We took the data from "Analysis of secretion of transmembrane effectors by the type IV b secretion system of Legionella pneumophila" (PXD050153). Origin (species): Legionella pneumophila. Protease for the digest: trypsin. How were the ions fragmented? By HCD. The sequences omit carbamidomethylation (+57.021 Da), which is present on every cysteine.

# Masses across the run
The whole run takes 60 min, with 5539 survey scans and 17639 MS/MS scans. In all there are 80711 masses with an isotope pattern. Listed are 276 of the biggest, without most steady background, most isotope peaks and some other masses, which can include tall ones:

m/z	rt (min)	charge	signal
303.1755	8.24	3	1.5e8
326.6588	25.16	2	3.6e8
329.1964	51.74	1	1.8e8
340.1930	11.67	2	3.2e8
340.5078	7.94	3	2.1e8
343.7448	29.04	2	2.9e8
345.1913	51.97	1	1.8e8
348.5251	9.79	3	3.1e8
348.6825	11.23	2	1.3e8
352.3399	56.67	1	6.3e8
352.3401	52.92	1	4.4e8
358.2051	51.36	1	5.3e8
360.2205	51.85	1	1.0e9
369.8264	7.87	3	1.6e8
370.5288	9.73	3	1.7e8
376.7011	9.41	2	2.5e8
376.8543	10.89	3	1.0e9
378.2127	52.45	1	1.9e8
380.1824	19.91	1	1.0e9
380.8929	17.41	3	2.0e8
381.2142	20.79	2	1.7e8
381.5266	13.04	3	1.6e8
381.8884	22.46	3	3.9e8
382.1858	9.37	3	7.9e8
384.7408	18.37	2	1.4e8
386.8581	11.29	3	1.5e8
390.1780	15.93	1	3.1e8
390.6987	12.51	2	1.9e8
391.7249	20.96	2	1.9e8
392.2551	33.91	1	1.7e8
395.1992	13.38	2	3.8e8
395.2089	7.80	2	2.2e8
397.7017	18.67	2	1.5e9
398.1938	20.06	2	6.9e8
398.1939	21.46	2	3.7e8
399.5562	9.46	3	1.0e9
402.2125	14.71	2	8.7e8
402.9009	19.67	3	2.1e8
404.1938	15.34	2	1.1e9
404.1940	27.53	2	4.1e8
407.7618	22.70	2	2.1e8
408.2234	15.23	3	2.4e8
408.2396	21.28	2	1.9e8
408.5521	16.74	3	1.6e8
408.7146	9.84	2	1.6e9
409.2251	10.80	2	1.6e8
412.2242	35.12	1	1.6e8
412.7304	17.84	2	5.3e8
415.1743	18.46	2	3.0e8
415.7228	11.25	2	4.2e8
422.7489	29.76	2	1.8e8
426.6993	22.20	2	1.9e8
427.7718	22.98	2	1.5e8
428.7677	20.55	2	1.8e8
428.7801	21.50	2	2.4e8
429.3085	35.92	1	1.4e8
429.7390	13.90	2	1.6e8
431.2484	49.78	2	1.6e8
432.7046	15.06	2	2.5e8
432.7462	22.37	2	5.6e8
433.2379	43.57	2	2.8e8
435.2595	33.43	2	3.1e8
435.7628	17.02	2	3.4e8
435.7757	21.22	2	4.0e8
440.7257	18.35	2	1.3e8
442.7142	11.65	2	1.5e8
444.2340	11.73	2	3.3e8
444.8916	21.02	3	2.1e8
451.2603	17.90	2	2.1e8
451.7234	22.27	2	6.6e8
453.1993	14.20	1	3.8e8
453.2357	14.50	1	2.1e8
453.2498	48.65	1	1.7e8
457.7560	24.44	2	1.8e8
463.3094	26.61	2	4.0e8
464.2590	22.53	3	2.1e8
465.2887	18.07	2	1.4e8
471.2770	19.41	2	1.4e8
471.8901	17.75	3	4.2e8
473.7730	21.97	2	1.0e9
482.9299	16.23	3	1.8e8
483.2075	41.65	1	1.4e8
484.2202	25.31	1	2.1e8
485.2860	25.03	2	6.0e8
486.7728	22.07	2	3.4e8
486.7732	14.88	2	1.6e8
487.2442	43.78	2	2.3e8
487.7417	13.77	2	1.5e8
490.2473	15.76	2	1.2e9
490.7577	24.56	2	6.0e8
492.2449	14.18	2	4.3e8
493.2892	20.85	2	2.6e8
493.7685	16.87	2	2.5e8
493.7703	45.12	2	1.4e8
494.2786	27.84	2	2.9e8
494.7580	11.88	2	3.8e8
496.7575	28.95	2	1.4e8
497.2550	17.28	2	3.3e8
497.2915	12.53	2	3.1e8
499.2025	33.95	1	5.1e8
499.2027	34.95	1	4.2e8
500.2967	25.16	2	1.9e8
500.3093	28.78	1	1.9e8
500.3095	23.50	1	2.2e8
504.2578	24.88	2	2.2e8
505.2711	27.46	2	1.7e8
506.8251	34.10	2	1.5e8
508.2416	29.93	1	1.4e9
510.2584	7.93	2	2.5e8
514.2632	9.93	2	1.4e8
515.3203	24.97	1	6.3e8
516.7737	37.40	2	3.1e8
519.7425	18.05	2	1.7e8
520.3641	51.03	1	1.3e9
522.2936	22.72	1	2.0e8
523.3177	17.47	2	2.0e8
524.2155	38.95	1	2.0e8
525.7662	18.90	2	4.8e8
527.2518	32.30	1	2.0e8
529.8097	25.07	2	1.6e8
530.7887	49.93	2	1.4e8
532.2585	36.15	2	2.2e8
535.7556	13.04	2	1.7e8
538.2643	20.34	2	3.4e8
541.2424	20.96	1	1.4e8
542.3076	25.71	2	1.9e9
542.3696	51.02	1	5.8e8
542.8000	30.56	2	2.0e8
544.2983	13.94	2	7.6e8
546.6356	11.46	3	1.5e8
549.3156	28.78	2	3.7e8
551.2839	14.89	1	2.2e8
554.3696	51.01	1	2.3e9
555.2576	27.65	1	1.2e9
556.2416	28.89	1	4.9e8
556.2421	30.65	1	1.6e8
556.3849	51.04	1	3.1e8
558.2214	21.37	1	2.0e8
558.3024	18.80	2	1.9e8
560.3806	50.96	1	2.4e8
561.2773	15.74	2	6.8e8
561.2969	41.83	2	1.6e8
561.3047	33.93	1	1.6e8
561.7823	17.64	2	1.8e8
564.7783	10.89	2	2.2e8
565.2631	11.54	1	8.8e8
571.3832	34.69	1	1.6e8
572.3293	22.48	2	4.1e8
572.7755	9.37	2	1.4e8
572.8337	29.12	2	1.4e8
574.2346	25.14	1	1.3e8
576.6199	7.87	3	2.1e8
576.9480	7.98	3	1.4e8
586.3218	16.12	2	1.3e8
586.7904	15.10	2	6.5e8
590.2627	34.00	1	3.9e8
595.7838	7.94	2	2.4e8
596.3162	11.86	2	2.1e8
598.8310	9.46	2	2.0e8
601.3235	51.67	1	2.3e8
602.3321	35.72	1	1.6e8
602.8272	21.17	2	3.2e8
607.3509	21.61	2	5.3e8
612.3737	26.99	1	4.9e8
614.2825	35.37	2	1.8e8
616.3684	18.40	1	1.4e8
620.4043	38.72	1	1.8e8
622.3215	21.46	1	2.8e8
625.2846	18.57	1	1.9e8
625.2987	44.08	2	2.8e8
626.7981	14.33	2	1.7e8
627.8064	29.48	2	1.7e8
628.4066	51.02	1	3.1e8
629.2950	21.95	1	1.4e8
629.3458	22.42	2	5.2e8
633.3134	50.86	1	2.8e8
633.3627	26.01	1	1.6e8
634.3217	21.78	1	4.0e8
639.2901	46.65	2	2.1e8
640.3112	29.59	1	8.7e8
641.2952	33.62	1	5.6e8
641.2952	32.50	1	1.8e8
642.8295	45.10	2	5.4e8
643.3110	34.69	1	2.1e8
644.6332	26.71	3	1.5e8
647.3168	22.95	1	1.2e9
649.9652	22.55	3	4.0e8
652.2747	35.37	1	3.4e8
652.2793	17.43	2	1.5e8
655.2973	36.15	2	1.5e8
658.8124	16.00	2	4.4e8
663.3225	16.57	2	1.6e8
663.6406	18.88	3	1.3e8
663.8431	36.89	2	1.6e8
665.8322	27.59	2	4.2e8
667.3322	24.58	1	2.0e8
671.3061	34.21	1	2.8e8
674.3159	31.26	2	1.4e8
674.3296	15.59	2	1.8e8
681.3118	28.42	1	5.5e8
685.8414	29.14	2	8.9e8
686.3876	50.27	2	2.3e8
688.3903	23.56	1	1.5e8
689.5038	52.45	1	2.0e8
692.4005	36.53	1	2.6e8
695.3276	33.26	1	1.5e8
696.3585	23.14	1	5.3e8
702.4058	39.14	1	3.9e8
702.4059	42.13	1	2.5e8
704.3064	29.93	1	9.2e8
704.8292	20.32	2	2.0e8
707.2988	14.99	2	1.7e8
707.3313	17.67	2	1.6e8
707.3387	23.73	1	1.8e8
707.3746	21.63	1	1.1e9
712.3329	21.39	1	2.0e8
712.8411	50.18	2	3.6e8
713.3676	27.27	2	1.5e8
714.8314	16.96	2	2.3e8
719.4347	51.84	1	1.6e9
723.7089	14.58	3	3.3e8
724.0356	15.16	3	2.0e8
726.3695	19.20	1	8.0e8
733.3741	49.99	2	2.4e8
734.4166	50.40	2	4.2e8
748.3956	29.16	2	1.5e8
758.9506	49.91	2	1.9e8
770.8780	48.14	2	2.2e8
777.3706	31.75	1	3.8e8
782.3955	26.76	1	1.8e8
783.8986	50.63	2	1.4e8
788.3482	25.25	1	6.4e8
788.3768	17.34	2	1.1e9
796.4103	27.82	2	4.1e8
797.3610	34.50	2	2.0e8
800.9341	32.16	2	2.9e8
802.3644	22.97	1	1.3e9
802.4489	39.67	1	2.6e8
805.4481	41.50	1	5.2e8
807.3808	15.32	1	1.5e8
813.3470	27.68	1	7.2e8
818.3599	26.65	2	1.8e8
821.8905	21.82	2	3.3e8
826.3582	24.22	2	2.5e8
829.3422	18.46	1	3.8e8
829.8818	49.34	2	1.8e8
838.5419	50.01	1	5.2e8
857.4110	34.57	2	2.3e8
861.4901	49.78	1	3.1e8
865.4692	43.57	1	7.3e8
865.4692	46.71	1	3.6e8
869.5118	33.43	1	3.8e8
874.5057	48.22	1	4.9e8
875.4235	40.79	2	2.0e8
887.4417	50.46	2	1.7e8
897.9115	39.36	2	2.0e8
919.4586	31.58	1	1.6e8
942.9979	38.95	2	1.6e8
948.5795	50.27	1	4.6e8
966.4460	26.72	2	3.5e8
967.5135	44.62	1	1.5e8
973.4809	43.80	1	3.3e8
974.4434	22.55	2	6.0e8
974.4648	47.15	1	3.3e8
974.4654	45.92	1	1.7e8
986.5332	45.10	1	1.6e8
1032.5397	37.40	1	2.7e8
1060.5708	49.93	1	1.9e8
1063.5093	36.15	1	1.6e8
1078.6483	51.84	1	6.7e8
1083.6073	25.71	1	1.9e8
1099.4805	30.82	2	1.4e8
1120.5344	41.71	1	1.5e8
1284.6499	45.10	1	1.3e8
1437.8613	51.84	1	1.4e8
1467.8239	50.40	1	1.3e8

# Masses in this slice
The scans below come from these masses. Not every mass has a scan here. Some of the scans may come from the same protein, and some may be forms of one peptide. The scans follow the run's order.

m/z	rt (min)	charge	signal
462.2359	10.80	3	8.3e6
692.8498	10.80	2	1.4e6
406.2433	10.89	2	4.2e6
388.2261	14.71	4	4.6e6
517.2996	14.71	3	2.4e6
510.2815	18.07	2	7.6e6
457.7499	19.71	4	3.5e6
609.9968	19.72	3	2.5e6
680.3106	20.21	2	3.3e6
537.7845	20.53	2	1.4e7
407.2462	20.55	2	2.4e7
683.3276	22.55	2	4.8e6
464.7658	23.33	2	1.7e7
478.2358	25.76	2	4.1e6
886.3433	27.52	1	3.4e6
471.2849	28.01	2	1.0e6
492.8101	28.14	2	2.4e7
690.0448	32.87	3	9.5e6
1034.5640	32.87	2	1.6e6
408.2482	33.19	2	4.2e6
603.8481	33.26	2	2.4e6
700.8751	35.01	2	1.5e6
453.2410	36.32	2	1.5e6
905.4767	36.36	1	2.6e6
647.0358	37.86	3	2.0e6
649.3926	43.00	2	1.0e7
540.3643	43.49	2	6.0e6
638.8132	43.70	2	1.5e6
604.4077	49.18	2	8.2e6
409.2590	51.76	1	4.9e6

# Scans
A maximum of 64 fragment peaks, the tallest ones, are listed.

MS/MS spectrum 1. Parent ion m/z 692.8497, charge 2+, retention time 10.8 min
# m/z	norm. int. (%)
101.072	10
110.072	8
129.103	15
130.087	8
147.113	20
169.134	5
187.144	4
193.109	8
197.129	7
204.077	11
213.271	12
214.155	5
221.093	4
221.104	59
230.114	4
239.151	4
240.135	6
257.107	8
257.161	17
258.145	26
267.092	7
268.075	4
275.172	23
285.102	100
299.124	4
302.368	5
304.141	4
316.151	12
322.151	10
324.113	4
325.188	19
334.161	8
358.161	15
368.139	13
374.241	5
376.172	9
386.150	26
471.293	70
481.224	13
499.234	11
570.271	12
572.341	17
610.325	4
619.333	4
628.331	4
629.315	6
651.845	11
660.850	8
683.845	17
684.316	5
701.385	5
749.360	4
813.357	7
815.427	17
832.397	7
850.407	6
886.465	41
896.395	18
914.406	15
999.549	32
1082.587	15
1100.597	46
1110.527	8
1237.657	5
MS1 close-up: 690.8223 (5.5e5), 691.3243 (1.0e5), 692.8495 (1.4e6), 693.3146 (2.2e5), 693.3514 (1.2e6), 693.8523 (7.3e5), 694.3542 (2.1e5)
Match: M[Oxidation]HTIANETPVQK
Posterior probability: 99%
Fragment matches:
- 101.072: imm Q
- 110.072: imm H
- 129.103: y1-H2O
- 130.087: y1-NH3
- 147.113: y1
- 169.134: int. PV-CO
- 197.129: int. PV
- 221.104: b2-CH4SO
- 257.107: a2
- 257.161: y2-H2O
- 258.145: y2-NH3
- 267.092: b2-H2O
- 275.172: y2
- 285.102: b2
- 322.151: b3-CH4SO
- 325.188: int. PVQ
- 368.139: b3-H2O
- 374.241: y3
- 386.150: b3
- 471.293: y4
- 481.224: b4-H2O
- 499.234: b4
- 570.271: b5
- 572.341: y5
- 610.325: y11-H2O²⁺
- 619.333: y11²⁺
- 660.850: p-CH4SO²⁺
- 683.845: p-H2O²⁺
- 684.316: b6
- 701.385: y6
- 749.360: b7-CH4SO
- 813.357: b7
- 815.427: y7
- 850.407: b8-CH4SO
- 886.465: y8
- 896.395: b8-H2O
- 914.406: b8
- 999.549: y9
- 1082.587: y10-H2O
- 1100.597: y10
- 1110.527: b10
- 1237.657: y11

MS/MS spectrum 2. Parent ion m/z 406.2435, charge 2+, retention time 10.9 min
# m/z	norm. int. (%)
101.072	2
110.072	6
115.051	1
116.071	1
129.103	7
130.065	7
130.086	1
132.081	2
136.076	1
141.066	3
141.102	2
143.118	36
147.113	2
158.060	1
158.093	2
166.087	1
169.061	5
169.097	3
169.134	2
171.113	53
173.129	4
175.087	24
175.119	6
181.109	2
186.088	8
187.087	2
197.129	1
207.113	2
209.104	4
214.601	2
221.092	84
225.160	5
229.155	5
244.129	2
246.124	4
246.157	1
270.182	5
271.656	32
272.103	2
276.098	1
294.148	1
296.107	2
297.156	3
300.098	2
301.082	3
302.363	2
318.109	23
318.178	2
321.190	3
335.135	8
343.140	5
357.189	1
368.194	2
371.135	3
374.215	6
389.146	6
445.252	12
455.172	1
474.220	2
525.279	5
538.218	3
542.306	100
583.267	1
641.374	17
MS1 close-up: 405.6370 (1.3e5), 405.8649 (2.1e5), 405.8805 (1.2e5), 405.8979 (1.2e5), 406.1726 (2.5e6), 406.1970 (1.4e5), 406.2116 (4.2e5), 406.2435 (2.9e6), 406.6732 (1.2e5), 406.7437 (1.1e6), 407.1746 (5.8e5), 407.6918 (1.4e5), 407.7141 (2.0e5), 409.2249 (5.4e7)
Match: AVVPAQAR
Posterior probability: 99%
Fragment matches:
- 101.072: imm Q
- 141.102: int. PA-CO
- 143.118: a2
- 158.093: y1-NH3
- 169.097: int. PA
- 169.134: int. VP-CO
- 171.113: b2
- 175.119: y1
- 197.129: int. VP
- 246.157: y2
- 270.182: b3
- 271.656: y5²⁺
- 297.156: int. PAQ
- 321.190: y6²⁺
- 357.189: y3-NH3
- 368.194: int. PAQA
- 374.215: y3
- 445.252: y4
- 525.279: y5-NH3
- 542.306: y5
- 641.374: y6

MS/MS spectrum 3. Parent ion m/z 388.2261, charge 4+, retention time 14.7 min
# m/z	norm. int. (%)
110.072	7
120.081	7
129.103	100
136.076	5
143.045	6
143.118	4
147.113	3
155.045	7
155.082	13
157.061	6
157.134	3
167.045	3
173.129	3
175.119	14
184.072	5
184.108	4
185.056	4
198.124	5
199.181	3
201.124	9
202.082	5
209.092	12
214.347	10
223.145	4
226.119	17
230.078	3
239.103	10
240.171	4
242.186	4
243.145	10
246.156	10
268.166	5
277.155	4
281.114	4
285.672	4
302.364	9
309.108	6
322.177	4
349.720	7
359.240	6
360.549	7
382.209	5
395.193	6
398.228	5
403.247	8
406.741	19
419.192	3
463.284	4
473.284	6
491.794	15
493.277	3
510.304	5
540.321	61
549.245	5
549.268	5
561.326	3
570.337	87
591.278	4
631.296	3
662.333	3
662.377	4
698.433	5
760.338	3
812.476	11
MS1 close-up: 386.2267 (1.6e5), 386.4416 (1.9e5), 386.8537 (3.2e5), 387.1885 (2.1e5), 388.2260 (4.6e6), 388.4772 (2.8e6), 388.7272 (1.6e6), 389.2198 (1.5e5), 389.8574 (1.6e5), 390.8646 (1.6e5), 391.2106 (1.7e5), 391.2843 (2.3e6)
Match: NDLKPGINKPNIAR
Posterior probability: 99%
Fragment matches:
- 155.082: int. PG
- 175.119: y1
- 202.082: a2
- 230.078: b2
- 242.186: int. LK
- 243.145: int. NK
- 246.156: y2
- 268.166: int. PGI
- 277.155: y5-NH3²⁺
- 285.672: y5²⁺
- 349.720: y6²⁺
- 359.240: y3
- 360.549: y10³⁺
- 382.209: int. PGIN
- 398.228: y7-NH3²⁺
- 403.247: y11³⁺
- 406.741: y7²⁺
- 463.284: y8²⁺
- 473.284: y4
- 491.794: y9²⁺
- 510.304: int. PGINK
- 540.321: y10²⁺
- 570.337: y5
- 698.433: y6
- 812.476: y7

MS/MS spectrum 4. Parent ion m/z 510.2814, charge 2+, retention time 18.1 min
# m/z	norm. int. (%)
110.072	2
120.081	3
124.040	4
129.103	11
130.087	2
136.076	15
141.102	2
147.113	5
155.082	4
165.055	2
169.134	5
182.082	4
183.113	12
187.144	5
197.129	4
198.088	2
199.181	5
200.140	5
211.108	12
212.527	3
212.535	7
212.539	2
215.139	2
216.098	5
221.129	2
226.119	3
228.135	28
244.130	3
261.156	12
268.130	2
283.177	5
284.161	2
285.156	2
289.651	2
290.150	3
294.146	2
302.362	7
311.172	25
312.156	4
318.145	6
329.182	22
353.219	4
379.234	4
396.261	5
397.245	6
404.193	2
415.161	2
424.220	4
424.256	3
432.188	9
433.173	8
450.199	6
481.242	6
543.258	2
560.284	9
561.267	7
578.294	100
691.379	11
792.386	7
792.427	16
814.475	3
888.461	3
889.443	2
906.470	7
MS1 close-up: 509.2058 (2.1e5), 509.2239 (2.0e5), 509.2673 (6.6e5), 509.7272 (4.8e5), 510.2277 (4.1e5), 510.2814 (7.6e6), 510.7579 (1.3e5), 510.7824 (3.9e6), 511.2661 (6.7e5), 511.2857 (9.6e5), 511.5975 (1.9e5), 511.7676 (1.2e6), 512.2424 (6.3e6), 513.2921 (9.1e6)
Match: LNTLPGYNK
Posterior probability: 99%
Fragment matches:
- 129.103: y1-H2O
- 130.087: y1-NH3
- 136.076: imm Y
- 147.113: y1
- 155.082: int. PG
- 187.144: int. TL-CO
- 197.129: int. TL-H2O
- 198.088: int. NT-H2O
- 200.140: a2
- 211.108: b2-NH3
- 215.139: int. TL
- 216.098: int. NT
- 228.135: b2
- 244.130: y2-NH3
- 261.156: y2
- 289.651: y5²⁺
- 311.172: b3-H2O
- 312.156: b3-NH3
- 318.145: int. PGY
- 329.182: b3
- 424.220: y3
- 424.256: b4-H2O
- 432.188: int. PGYN
- 481.242: y4
- 561.267: y5-NH3
- 578.294: y5
- 691.379: y6
- 792.427: y7
- 888.461: y8-H2O
- 889.443: y8-NH3
- 906.470: y8

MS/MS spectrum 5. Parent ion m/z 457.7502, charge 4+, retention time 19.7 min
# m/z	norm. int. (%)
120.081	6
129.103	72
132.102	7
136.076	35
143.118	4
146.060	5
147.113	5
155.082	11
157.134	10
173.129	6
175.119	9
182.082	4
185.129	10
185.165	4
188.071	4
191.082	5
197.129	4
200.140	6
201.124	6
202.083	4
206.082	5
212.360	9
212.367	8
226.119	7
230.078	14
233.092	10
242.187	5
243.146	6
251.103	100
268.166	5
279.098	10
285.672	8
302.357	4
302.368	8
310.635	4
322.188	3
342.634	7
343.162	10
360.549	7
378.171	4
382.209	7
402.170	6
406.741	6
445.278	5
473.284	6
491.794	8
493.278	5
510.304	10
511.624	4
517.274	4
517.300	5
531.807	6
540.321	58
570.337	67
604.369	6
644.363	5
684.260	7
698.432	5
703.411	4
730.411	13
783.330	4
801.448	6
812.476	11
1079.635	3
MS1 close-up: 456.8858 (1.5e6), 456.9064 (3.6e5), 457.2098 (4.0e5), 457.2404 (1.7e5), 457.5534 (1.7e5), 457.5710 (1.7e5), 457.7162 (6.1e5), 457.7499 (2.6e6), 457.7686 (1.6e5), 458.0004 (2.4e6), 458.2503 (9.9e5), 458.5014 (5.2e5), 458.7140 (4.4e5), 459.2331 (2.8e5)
Relative to scan 3, the neutral mass is about 278.10 Da heavier. Recurring here: scan 3's y5, y5²⁺, y6, y7, y7²⁺, y9²⁺, y10²⁺ and y10³⁺.
Match: DYNDLKPGINKPNIAR
Posterior probability: 99%
Fragment matches:
- 136.076: imm Y
- 155.082: int. PG
- 157.134: int. IA-CO
- 175.119: y1
- 185.129: int. IA
- 202.083: int. ND-CO
- 230.078: int. ND
- 242.187: int. LK
- 243.146: int. NK
- 251.103: a2
- 268.166: int. PGI
- 279.098: b2
- 285.672: y5²⁺
- 343.162: int. NDL
- 360.549: y10³⁺
- 382.209: int. PGIN
- 406.741: y7²⁺
- 473.284: y4
- 491.794: y9²⁺
- 510.304: int. PGINK
- 517.300: y14³⁺
- 531.807: y10-NH3²⁺
- 540.321: y10²⁺
- 570.337: y5
- 604.369: y11²⁺
- 698.432: y6
- 812.476: y7
- 1079.635: y10

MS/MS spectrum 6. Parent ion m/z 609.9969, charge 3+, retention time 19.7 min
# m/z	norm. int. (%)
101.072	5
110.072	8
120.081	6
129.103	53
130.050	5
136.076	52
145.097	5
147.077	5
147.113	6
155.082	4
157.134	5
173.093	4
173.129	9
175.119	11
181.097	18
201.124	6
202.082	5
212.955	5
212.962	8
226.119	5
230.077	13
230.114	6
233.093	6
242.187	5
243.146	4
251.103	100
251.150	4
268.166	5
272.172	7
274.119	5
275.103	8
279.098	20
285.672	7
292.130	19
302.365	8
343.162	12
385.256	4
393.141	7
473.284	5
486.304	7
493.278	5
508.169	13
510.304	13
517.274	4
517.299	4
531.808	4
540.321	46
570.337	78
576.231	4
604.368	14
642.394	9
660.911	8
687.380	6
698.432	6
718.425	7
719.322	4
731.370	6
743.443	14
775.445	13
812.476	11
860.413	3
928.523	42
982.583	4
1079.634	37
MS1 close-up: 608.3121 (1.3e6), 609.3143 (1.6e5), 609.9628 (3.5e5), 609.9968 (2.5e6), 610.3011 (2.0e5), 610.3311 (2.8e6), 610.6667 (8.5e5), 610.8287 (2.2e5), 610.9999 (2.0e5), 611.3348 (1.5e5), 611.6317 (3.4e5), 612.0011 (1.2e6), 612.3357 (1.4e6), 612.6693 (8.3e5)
Same neutral mass as scan 5, in a different charge state and at about the same time. Recurring here: that scan's y5, y5²⁺, y6, y7, y10, y10²⁺, y11²⁺ and y14³⁺.
Match: DYNDLKPGINKPNIAR
Posterior probability: 99%
Fragment matches:
- 136.076: imm Y
- 155.082: int. PG
- 175.119: y1
- 202.082: int. ND-CO
- 230.077: int. ND
- 242.187: int. LK
- 243.146: int. NK
- 251.103: a2
- 268.166: int. PGI
- 279.098: b2
- 285.672: y5²⁺
- 343.162: int. NDL
- 393.141: b3
- 473.284: y4
- 508.169: b4
- 510.304: int. PGINK
- 517.299: y14³⁺
- 531.808: y10-NH3²⁺
- 540.321: y10²⁺
- 570.337: y5
- 604.368: y11²⁺
- 660.911: y12²⁺
- 698.432: y6
- 718.425: y13²⁺
- 775.445: y14²⁺
- 812.476: y7
- 982.583: y9
- 1079.634: y10

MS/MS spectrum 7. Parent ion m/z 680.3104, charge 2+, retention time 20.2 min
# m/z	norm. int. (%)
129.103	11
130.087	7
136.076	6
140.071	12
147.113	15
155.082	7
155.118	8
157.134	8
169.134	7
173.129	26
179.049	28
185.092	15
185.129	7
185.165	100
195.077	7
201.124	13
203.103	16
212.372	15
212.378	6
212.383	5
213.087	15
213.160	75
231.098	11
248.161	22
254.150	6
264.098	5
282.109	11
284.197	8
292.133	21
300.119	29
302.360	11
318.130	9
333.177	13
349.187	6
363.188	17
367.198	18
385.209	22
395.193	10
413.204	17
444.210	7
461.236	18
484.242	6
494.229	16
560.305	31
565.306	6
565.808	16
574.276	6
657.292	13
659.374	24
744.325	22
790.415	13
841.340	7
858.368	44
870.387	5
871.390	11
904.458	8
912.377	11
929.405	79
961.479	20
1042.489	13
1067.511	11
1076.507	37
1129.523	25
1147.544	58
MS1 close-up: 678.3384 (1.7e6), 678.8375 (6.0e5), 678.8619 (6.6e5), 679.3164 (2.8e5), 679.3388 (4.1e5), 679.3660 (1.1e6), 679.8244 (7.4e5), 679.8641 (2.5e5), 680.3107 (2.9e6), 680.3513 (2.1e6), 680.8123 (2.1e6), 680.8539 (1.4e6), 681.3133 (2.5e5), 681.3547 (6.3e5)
Match: ETSIANSYMDTK
Posterior probability: 99%
Fragment matches:
- 129.103: y1-H2O
- 130.087: y1-NH3
- 136.076: imm Y
- 147.113: y1
- 203.103: a2
- 213.087: b2-H2O
- 231.098: b2
- 248.161: y2
- 300.119: b3-H2O
- 318.130: b3
- 363.188: y3
- 413.204: b4-H2O
- 484.242: b5-H2O
- 494.229: y4
- 657.292: y5
- 744.325: y6
- 841.340: y7-NH3
- 858.368: y7
- 912.377: y8-NH3
- 929.405: y8
- 1042.489: y9
- 1129.523: y10

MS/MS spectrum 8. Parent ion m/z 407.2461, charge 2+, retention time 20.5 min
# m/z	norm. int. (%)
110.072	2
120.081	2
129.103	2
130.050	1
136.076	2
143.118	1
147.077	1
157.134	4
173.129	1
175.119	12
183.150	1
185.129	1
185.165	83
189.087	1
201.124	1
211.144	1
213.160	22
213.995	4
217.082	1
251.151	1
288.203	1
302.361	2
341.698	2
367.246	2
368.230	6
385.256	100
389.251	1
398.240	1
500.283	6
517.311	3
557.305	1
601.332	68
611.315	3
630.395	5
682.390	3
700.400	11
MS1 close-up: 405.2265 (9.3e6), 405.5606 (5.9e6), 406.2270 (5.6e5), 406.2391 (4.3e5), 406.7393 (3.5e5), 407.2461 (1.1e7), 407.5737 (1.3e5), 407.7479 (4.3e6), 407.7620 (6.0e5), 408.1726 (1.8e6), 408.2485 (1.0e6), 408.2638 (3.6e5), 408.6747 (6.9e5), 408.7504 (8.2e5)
Match: LVTDPLR
Posterior probability: 99%
Fragment matches:
- 173.129: int. VT-CO
- 175.119: y1
- 183.150: int. PL-CO
- 185.165: a2
- 189.087: int. TD-CO
- 201.124: int. VT
- 211.144: int. PL
- 213.160: b2
- 217.082: int. TD
- 288.203: y2
- 341.698: y6-H2O²⁺
- 367.246: y3-H2O
- 368.230: y3-NH3
- 385.256: y3
- 398.240: p-H2O²⁺
- 500.283: y4
- 601.332: y5
- 682.390: y6-H2O
- 700.400: y6

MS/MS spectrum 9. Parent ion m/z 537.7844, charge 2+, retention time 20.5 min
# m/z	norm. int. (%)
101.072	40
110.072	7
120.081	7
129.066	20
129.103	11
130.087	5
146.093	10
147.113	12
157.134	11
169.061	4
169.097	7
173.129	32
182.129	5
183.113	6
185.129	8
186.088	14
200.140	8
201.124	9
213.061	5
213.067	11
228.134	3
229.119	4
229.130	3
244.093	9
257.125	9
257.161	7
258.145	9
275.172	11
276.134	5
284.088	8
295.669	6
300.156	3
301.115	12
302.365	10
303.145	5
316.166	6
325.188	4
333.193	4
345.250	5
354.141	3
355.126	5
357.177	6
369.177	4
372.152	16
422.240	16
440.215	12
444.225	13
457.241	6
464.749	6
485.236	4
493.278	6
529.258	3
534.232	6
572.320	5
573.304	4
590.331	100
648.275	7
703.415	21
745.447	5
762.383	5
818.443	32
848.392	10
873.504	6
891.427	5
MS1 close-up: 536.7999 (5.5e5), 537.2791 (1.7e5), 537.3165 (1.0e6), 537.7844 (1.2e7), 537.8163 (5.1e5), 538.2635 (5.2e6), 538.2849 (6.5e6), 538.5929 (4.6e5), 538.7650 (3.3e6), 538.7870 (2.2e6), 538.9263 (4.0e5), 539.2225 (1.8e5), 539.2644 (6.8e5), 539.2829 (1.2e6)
Match: AGQDLPAFQK
Posterior probability: 99%
Fragment matches:
- 101.072: a2
- 120.081: imm F
- 129.066: b2
- 129.103: y1-H2O
- 130.087: y1-NH3
- 147.113: y1
- 169.097: int. PA
- 186.088: int. GQ
- 201.124: int. DL-CO
- 229.119: int. DL
- 229.130: a3
- 244.093: int. QD
- 257.125: b3
- 257.161: y2-H2O
- 258.145: y2-NH3
- 275.172: y2
- 276.134: int. FQ
- 295.669: y5²⁺
- 301.115: int. GQD
- 316.166: int. PAF
- 354.141: b4-H2O
- 355.126: b4-NH3
- 357.177: int. QDL
- 372.152: b4
- 422.240: y3
- 444.225: int. PAFQ
- 457.241: a5
- 464.749: y8-H2O²⁺
- 485.236: b5
- 493.278: y4
- 573.304: y5-NH3
- 590.331: y5
- 703.415: y6
- 818.443: y7

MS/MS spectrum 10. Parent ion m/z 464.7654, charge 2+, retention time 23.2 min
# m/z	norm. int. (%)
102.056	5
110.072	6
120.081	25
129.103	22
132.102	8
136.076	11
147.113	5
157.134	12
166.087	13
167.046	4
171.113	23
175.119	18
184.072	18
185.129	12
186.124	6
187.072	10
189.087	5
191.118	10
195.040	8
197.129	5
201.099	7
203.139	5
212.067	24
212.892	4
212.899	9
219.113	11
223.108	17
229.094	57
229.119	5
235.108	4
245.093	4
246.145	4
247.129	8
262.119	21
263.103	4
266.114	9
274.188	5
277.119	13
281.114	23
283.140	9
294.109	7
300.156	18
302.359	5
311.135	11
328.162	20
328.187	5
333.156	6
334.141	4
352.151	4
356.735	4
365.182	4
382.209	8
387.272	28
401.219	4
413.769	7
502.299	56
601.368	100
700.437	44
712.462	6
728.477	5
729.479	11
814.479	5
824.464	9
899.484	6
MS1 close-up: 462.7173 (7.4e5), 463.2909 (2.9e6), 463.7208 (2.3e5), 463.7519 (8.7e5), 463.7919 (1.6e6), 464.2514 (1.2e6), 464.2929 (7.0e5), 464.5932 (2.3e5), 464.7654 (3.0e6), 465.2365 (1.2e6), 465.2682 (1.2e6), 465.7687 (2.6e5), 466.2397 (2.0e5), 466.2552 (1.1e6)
Match: NNVVDLVR
Posterior probability: 99%
Fragment matches:
- 175.119: y1
- 201.099: a2
- 212.067: b2-NH3
- 229.094: b2
- 229.119: int. DL
- 274.188: y2
- 311.135: b3-NH3
- 328.162: b3
- 328.187: int. VDL
- 387.272: y3
- 502.299: y4
- 601.368: y5
- 700.437: y6
- 814.479: y7

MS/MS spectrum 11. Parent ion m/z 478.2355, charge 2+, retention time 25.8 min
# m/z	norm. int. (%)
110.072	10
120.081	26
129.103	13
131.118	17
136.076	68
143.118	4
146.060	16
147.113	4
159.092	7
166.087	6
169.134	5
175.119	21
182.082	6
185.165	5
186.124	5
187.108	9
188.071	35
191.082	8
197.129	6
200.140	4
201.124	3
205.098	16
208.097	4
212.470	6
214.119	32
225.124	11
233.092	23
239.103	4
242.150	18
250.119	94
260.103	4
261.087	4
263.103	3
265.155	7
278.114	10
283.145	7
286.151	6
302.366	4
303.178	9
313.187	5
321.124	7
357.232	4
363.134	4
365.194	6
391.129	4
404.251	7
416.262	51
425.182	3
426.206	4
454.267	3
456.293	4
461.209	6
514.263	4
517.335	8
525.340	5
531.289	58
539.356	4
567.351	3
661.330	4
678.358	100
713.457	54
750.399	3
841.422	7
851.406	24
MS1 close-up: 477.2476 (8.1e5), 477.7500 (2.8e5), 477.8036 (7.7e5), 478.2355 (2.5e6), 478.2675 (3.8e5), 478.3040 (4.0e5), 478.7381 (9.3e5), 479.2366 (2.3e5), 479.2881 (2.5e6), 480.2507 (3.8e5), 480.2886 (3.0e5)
Match: NYFDLQR
Posterior probability: 99%
Fragment matches:
- 120.081: imm F
- 136.076: imm Y
- 175.119: y1
- 242.150: int. LQ
- 250.119: a2
- 260.103: b2-H2O
- 261.087: b2-NH3
- 263.103: int. FD
- 278.114: b2
- 286.151: y2-NH3
- 303.178: y2
- 416.262: y3
- 425.182: b3
- 514.263: y4-NH3
- 531.289: y4
- 661.330: y5-NH3
- 678.358: y5
- 841.422: y6

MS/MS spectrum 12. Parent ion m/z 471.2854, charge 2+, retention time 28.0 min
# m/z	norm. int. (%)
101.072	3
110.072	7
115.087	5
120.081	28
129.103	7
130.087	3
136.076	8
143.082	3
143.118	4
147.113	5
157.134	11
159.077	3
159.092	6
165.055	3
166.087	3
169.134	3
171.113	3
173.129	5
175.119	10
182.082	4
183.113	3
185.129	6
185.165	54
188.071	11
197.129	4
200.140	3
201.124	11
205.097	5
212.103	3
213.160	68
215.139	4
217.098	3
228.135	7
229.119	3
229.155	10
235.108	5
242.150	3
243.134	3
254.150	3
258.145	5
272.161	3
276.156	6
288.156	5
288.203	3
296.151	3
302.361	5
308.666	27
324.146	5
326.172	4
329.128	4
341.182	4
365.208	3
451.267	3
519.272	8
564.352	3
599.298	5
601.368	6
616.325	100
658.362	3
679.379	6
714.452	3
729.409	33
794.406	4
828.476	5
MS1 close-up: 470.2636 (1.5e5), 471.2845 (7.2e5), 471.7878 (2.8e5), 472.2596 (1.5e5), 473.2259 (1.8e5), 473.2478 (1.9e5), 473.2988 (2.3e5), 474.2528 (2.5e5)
Match: IVIPACIR
Posterior probability: 99%
Fragment matches:
- 175.119: y1
- 185.165: a2
- 213.160: b2
- 288.203: y2
- 308.666: y5²⁺
- 329.128: int. PAC
- 365.208: y6²⁺
- 519.272: y4
- 599.298: y5-NH3
- 616.325: y5
- 729.409: y6
- 828.476: y7

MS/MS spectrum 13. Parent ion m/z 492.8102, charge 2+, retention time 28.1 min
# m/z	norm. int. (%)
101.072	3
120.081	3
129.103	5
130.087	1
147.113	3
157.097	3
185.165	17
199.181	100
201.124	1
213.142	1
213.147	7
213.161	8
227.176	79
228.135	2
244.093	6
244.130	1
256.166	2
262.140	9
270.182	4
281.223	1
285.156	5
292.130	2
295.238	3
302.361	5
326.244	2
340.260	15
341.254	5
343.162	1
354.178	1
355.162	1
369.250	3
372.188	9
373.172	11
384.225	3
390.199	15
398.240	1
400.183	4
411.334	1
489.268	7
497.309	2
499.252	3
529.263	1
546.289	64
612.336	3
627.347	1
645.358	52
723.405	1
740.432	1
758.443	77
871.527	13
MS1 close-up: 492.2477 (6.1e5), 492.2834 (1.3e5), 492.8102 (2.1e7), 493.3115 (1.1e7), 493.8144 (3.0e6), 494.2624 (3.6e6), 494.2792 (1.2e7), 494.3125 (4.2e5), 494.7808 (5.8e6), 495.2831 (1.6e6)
Match: LLLVGVQDK
Posterior probability: 99%
Fragment matches:
- 101.072: imm Q
- 129.103: y1-H2O
- 130.087: y1-NH3
- 147.113: y1
- 157.097: int. VG
- 185.165: int. LV-CO
- 199.181: a2
- 213.161: int. LV
- 227.176: b2
- 228.135: int. VQ
- 244.093: int. QD
- 244.130: y2-H2O
- 256.166: int. VGV
- 262.140: y2
- 270.182: int. LVG
- 285.156: int. GVQ
- 326.244: int. LLV
- 340.260: b3
- 343.162: int. VQD
- 369.250: int. LVGV
- 372.188: y3-H2O
- 373.172: y3-NH3
- 384.225: int. VGVQ
- 390.199: y3
- 400.183: int. GVQD
- 489.268: y4
- 529.263: y5-NH3
- 546.289: y5
- 627.347: y6-H2O
- 645.358: y6
- 740.432: y7-H2O
- 758.443: y7
- 871.527: y8

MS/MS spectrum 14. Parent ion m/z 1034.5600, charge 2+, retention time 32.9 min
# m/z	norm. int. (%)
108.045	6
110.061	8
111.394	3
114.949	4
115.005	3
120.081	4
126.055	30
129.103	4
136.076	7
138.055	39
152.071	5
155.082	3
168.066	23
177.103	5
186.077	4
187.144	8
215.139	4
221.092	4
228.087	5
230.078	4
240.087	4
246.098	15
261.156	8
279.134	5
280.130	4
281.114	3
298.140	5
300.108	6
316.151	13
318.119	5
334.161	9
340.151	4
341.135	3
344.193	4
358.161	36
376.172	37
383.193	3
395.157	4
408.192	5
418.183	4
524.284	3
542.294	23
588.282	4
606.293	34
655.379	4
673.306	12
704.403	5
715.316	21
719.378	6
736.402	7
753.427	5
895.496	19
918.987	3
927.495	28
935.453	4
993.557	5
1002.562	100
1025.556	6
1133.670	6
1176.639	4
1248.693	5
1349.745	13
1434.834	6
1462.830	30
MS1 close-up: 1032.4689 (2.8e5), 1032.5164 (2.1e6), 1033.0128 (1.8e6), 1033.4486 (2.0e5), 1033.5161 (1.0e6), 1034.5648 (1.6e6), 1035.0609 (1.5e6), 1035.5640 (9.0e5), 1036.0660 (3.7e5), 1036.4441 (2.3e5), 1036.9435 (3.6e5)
Match: TLPGIDRPAIVSELPTM[Oxidation]GGK
Posterior probability: 90%
Fragment matches:
- 129.103: y1-H2O
- 187.144: a2
- 215.139: b2
- 261.156: y3
- 298.140: int. VSE-H2O
- 316.151: int. VSE
- 344.193: y4-CH4SO
- 383.193: int. PGID
- 408.192: y4
- 542.294: y6-CH4SO
- 588.282: y6-H2O
- 606.293: y6
- 655.379: y7-CH4SO
- 704.403: y14-CH4SO²⁺
- 719.378: y7
- 736.402: y14²⁺
- 753.427: b7
- 895.496: y18-CH4SO²⁺
- 918.987: y18-NH3²⁺
- 927.495: y18²⁺
- 935.453: y9
- 1002.562: p-CH4SO²⁺
- 1025.556: p-H2O²⁺
- 1133.670: b11
- 1349.745: b13
- 1434.834: a14
- 1462.830: b14

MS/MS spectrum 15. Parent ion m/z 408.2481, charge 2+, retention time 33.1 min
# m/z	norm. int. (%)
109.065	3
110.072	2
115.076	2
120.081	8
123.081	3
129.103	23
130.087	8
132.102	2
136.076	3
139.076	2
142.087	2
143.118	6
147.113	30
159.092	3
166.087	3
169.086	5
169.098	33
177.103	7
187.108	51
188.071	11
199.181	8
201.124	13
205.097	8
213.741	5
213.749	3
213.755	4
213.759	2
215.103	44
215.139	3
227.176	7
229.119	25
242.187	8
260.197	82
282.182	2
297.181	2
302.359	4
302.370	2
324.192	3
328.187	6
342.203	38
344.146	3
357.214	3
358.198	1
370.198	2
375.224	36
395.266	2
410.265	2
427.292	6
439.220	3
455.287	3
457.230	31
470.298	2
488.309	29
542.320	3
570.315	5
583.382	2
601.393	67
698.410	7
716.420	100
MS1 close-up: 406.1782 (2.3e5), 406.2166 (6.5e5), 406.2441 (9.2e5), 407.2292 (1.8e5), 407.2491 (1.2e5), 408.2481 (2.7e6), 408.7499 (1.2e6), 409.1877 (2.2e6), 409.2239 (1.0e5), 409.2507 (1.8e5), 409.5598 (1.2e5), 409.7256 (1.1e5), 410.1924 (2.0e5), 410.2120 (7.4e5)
Match: VDLLDLK
Posterior probability: 99%
Fragment matches:
- 129.103: y1-H2O
- 130.087: y1-NH3
- 147.113: y1
- 187.108: a2
- 199.181: int. LL-CO
- 201.124: int. DL-CO
- 215.103: b2
- 227.176: int. LL
- 229.119: int. DL
- 242.187: y2-H2O
- 260.197: y2
- 328.187: b3
- 342.203: int. DLL
- 357.214: y3-H2O
- 358.198: y3-NH3
- 375.224: y3
- 455.287: int. LLDL
- 457.230: int. DLLD
- 470.298: y4-H2O
- 488.309: y4
- 583.382: y5-H2O
- 601.393: y5
- 698.410: y6-H2O
- 716.420: y6

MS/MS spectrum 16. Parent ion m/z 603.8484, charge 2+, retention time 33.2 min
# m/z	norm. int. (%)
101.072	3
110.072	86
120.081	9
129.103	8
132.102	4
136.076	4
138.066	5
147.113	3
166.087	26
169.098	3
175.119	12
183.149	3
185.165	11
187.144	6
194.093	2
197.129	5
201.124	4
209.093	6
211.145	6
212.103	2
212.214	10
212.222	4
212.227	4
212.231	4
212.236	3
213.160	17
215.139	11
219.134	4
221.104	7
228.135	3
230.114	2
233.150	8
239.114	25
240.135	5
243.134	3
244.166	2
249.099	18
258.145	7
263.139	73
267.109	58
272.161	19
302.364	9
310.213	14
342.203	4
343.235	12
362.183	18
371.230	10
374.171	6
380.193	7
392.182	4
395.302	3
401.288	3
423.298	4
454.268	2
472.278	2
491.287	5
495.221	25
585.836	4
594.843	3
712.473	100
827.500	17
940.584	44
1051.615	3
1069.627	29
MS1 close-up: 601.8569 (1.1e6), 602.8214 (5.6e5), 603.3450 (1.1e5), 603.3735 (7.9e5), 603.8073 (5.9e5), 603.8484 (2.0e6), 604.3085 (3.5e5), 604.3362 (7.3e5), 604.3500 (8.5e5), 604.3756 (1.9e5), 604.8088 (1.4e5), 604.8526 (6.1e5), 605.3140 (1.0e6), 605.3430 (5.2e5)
Match: HELDPTLLLR
Posterior probability: 99%
Fragment matches:
- 110.072: imm H
- 175.119: y1
- 187.144: int. TL-CO
- 197.129: int. TL-H2O
- 215.139: int. TL
- 239.114: a2
- 243.134: int. EL
- 249.099: b2-H2O
- 267.109: b2
- 362.183: b3-H2O
- 380.193: b3
- 401.288: y3
- 495.221: b4
- 594.843: p-H2O²⁺
- 712.473: y6
- 827.500: y7
- 940.584: y8
- 1051.615: y9-H2O
- 1069.627: y9

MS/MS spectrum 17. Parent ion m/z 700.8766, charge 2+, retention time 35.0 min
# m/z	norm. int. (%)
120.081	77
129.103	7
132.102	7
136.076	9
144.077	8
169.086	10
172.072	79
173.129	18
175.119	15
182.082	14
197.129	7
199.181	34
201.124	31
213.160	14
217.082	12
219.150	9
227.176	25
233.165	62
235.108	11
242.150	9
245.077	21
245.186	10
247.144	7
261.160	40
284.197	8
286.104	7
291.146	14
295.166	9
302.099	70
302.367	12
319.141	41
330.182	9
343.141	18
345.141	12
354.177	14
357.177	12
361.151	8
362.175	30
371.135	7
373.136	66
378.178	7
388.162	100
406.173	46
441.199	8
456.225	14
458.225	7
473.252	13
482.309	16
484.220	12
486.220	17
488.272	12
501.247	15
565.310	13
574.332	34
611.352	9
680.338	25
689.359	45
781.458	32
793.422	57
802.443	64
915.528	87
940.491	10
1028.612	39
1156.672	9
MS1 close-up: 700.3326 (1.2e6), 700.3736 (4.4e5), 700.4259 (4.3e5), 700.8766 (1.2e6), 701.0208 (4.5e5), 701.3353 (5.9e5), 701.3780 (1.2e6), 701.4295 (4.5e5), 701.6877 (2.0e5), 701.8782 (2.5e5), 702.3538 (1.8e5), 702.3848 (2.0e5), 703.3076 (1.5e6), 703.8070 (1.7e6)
Match: DEGAILLDANTIR
Posterior probability: 99%
Fragment matches:
- 175.119: y1
- 217.082: a2
- 242.150: int. GAI
- 245.077: b2
- 302.099: b3
- 345.141: a4
- 373.136: b4
- 458.225: a5
- 486.220: b5
- 574.332: y5
- 689.359: y6
- 802.443: y7
- 915.528: y8
- 1028.612: y9
- 1156.672: y11

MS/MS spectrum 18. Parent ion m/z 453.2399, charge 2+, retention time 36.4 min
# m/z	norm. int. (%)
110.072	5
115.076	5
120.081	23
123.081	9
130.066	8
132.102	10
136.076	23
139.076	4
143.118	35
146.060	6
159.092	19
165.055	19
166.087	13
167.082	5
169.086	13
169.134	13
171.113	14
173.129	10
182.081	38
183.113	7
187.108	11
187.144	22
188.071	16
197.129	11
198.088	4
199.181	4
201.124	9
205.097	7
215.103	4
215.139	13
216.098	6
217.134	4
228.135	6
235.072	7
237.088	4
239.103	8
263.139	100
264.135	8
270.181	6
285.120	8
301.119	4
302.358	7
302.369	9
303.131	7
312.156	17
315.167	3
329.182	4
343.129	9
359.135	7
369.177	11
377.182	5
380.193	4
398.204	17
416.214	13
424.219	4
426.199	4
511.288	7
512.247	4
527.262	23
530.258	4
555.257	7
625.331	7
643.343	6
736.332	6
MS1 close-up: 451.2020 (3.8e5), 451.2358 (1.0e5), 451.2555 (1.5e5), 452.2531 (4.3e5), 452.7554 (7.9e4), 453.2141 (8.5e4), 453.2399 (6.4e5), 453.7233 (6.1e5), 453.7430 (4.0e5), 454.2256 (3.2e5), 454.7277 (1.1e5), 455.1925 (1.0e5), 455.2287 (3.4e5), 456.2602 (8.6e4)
Match: LSNTLNPF
Posterior probability: 99%
Fragment matches:
- 120.081: imm F
- 166.087: y1
- 173.129: a2
- 183.113: b2-H2O
- 201.124: b2
- 263.139: y2
- 285.120: int. SNT-H2O
- 303.131: int. SNT
- 315.167: b3
- 329.182: int. NTL
- 377.182: y3
- 398.204: b4-H2O
- 416.214: b4
- 511.288: b5-H2O
- 625.331: b6-H2O
- 643.343: b6

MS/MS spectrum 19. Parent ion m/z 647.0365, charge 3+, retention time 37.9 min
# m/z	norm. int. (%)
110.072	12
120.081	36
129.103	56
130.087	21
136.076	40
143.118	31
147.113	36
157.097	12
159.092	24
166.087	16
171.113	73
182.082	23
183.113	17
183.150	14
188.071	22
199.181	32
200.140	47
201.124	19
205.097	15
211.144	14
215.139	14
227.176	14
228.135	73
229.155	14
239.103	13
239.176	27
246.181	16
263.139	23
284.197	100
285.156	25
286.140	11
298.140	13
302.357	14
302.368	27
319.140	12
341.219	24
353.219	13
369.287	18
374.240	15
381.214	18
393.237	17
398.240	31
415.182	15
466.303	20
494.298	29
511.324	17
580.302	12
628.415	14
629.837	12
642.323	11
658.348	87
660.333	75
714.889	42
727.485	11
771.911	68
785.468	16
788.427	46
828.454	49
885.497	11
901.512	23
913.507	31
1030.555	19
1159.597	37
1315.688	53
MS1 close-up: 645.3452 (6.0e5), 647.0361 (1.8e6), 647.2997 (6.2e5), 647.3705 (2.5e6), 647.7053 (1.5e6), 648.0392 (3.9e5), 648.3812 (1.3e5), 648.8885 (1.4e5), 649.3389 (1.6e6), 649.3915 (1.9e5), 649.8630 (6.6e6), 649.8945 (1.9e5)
Match: IGLLNIGVEEIKGNDQVK
Posterior probability: 99%
Fragment matches:
- 129.103: y1-H2O
- 130.087: y1-NH3
- 143.118: a2
- 147.113: y1
- 157.097: int. GV
- 171.113: b2
- 199.181: int. LL-CO
- 200.140: int. LN-CO
- 227.176: int. LL
- 228.135: int. LN
- 229.155: y2-NH3
- 246.181: y2
- 284.197: b3
- 285.156: int. NIG
- 286.140: int. GVE
- 341.219: int. LLN
- 374.240: y3
- 398.240: int. GLLN
- 415.182: int. GVEE
- 494.298: b5-NH3
- 511.324: b5
- 580.302: y10²⁺
- 629.837: y11²⁺
- 642.323: y6-H2O
- 658.348: y12²⁺
- 660.333: y6
- 714.889: y13²⁺
- 771.911: y14²⁺
- 788.427: y7
- 828.454: y15²⁺
- 901.512: y8
- 913.507: y17²⁺
- 1030.555: y9
- 1159.597: y10
- 1315.688: y12

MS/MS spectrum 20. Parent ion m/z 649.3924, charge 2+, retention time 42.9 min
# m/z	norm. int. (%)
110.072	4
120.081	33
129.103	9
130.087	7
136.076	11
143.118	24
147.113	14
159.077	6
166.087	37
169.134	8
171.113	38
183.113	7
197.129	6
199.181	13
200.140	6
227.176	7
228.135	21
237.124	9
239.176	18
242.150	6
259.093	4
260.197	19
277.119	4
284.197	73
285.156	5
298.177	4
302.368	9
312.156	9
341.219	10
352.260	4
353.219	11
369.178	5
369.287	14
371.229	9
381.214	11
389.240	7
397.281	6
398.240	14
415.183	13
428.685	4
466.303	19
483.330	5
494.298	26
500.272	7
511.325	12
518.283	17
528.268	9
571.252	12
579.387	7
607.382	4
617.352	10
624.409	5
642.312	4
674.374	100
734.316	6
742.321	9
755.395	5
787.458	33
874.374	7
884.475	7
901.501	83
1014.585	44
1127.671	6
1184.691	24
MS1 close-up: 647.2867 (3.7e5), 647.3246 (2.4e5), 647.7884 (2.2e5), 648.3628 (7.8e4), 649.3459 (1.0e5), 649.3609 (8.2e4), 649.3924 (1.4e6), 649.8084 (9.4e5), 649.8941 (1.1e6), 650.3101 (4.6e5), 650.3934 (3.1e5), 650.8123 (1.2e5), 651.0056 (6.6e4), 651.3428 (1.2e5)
Compared with scan 19, the neutral mass is about 641.32 Da lighter. Recurring here: scan 19's b2, b3, b5 and y1. Shifted by that mass: scan 19's y8 to 260.197 (y2 here), y9 to 389.240 (y3 here), y10 to 518.283 (y4 here), y12 to 674.374 (y6 here).
Match: IGLLNIGVEEIK
Posterior probability: 99%
Fragment matches:
- 129.103: y1-H2O
- 130.087: y1-NH3
- 143.118: a2
- 147.113: y1
- 171.113: b2
- 199.181: int. LL-CO
- 200.140: int. LN-CO
- 227.176: int. LL
- 228.135: int. LN
- 259.093: int. EE
- 260.197: y2
- 284.197: b3
- 285.156: int. NIG
- 341.219: int. LLN
- 369.287: a4
- 371.229: y3-H2O
- 389.240: y3
- 397.281: b4
- 398.240: int. GLLN
- 415.183: int. GVEE
- 483.330: a5
- 494.298: b5-NH3
- 500.272: y4-H2O
- 511.325: b5
- 518.283: y4
- 607.382: b6-NH3
- 617.352: y5
- 624.409: b6
- 674.374: y6
- 787.458: y7
- 884.475: y8-NH3
- 901.501: y8
- 1014.585: y9
- 1127.671: y10
- 1184.691: y11

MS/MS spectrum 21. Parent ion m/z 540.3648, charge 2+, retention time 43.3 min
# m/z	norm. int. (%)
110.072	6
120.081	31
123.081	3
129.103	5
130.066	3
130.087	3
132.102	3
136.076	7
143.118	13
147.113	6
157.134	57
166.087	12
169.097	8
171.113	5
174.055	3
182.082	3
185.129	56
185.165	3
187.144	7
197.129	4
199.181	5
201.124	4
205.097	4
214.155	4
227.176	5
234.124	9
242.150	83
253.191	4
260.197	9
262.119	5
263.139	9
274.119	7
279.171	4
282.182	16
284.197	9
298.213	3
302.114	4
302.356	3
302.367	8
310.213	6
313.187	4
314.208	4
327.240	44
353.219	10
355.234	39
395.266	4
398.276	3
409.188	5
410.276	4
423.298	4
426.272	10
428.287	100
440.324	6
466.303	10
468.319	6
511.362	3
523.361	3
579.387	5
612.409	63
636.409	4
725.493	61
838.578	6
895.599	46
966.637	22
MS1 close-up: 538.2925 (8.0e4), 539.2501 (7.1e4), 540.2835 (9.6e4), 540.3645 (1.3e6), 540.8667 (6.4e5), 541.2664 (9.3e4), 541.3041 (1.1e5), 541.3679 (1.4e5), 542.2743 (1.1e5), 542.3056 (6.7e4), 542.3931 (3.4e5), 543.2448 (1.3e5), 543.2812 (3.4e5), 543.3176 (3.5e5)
Match: IAGLIALPALK
Posterior probability: 99%
Fragment matches:
- 129.103: y1-H2O
- 130.087: y1-NH3
- 143.118: int. GL-CO
- 147.113: y1
- 157.134: a2
- 169.097: int. PA
- 171.113: int. GL
- 185.129: b2
- 199.181: int. LI-CO
- 214.155: a3
- 227.176: int. LI
- 242.150: b3
- 260.197: y2
- 282.182: int. ALP
- 284.197: int. GLI
- 298.213: int. LIA
- 314.208: y3-NH3
- 327.240: a4
- 353.219: int. ALPA
- 355.234: b4
- 395.266: int. IALP
- 410.276: y4-H2O
- 428.287: y4
- 440.324: a5
- 468.319: b5
- 612.409: y6
- 725.493: y7
- 838.578: y8
- 895.599: y9
- 966.637: y10

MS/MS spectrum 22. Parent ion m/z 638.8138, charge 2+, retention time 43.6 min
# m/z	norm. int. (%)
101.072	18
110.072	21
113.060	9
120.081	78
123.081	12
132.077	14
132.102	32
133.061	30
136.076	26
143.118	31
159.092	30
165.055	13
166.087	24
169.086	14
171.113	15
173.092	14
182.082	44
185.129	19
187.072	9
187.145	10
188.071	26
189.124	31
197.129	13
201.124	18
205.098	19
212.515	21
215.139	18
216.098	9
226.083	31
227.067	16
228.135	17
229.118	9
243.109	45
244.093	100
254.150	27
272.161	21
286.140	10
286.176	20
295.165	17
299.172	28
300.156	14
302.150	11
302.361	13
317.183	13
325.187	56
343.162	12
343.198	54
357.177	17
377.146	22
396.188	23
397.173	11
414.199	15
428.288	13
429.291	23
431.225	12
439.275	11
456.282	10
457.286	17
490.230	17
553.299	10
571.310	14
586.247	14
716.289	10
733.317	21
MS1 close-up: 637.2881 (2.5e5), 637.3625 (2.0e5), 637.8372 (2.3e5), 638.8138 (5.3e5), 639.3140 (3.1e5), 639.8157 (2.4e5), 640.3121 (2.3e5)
Match: DQINDFINQGL
Posterior probability: 99%
Fragment matches:
- 101.072: imm Q
- 120.081: imm F
- 132.102: y1
- 171.113: y2-H2O
- 189.124: y2
- 216.098: a2
- 226.083: b2-H2O
- 227.067: b2-NH3
- 244.093: b2
- 299.172: y3-H2O
- 300.156: y3-NH3
- 317.183: y3
- 343.162: int. IND
- 357.177: b3
- 377.146: int. NDF
- 414.199: y4-NH3
- 431.225: y4
- 490.230: int. INDF
- 586.247: b5
- 716.289: b6-NH3
- 733.317: b6

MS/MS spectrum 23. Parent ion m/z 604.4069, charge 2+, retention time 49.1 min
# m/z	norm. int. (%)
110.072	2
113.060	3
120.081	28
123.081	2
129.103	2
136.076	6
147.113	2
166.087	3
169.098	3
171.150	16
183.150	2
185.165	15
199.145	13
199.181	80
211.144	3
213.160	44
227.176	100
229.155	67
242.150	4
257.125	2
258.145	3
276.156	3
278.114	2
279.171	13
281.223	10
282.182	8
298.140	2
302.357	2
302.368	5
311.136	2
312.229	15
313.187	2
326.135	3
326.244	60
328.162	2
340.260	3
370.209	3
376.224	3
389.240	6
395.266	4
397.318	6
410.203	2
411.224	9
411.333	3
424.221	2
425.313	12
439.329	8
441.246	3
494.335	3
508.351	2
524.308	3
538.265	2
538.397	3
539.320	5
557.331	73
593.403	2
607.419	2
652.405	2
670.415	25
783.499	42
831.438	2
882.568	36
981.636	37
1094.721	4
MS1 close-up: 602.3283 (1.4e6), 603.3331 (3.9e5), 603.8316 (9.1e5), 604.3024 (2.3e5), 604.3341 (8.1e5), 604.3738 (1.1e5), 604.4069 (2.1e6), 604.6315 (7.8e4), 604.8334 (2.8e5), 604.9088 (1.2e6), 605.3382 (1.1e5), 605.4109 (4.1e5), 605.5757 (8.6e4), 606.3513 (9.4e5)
Match: ILVVLLPALEK
Posterior probability: 99%
Fragment matches:
- 129.103: y1-H2O
- 147.113: y1
- 169.098: int. PA
- 171.150: int. VV-CO
- 183.150: int. LP-CO
- 185.165: int. LV-CO
- 199.145: int. VV
- 199.181: a2
- 211.144: int. LP
- 213.160: int. LV
- 227.176: b2
- 258.145: y2-H2O
- 276.156: y2
- 279.171: y5²⁺
- 282.182: int. LPA
- 312.229: int. LVV
- 326.244: b3
- 389.240: y3
- 395.266: int. LLPA
- 397.318: a4
- 411.224: int. PALE
- 425.313: b4
- 538.397: b5
- 539.320: y5-H2O
- 557.331: y5
- 652.405: y6-H2O
- 670.415: y6
- 783.499: y7
- 882.568: y8
- 981.636: y9
- 1094.721: y10

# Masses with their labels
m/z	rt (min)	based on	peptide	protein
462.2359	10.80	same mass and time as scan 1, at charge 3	M[Oxidation]HTIANETPVQK	Nitric oxide reductase (A0AAN5Q3D0)
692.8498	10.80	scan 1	M[Oxidation]HTIANETPVQK	Nitric oxide reductase (A0AAN5Q3D0)
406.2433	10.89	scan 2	AVVPAQAR	dotL
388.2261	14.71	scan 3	NDLKPGINKPNIAR	dotL
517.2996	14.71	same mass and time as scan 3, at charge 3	NDLKPGINKPNIAR	dotL
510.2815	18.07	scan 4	LNTLPGYNK	dotL
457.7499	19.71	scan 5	DYNDLKPGINKPNIAR	dotL
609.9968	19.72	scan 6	DYNDLKPGINKPNIAR	dotL
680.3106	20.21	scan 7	ETSIANSYMDTK	dotL
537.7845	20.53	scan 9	AGQDLPAFQK	dotL
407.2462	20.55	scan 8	LVTDPLR	dotL
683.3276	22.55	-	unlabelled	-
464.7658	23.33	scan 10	NNVVDLVR	plsX
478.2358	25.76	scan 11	NYFDLQR	dotL
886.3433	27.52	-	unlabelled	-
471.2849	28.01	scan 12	IVIPACIR	plsX
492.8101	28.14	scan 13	LLLVGVQDK	plsX
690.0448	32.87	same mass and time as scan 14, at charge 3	TLPGIDRPAIVSELPTM[Oxidation]GGK	plsX
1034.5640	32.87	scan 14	TLPGIDRPAIVSELPTM[Oxidation]GGK	plsX
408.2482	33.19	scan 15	VDLLDLK	dotL
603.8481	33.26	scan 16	HELDPTLLLR	dotL
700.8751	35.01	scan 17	DEGAILLDANTIR	dotL
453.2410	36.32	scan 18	LSNTLNPF	dotL
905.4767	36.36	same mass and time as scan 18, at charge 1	LSNTLNPF	dotL
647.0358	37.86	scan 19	IGLLNIGVEEIKGNDQVK	plsX
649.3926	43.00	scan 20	IGLLNIGVEEIK	plsX
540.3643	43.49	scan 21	IAGLIALPALK	plsX
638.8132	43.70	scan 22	DQINDFINQGL	plsX
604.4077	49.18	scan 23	ILVVLLPALEK	dotL
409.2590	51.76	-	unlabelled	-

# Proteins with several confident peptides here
- Scans 2, 3, 4, 5, 6, 7, 8, 9, 11, 15, 16, 17, 18 and 23: 13 peptides of Type 4 coupling protein DotL (dotL, Q5ZYC6). These scans cover residues 9-18, 88-103, 205-212, 260-279, 305-311, 314-322, 376-386, 449-456, 465-474, 524-535 and 545-551 of its 783 residues.
- Scans 10, 12, 13, 14, 19, 20, 21 and 22: 8 peptides of Phosphate acyltransferase (plsX, Q5ZVP8). These scans cover residues 19-26, 36-44, 121-140, 179-196, 264-274 and 322-340 of its 342 residues.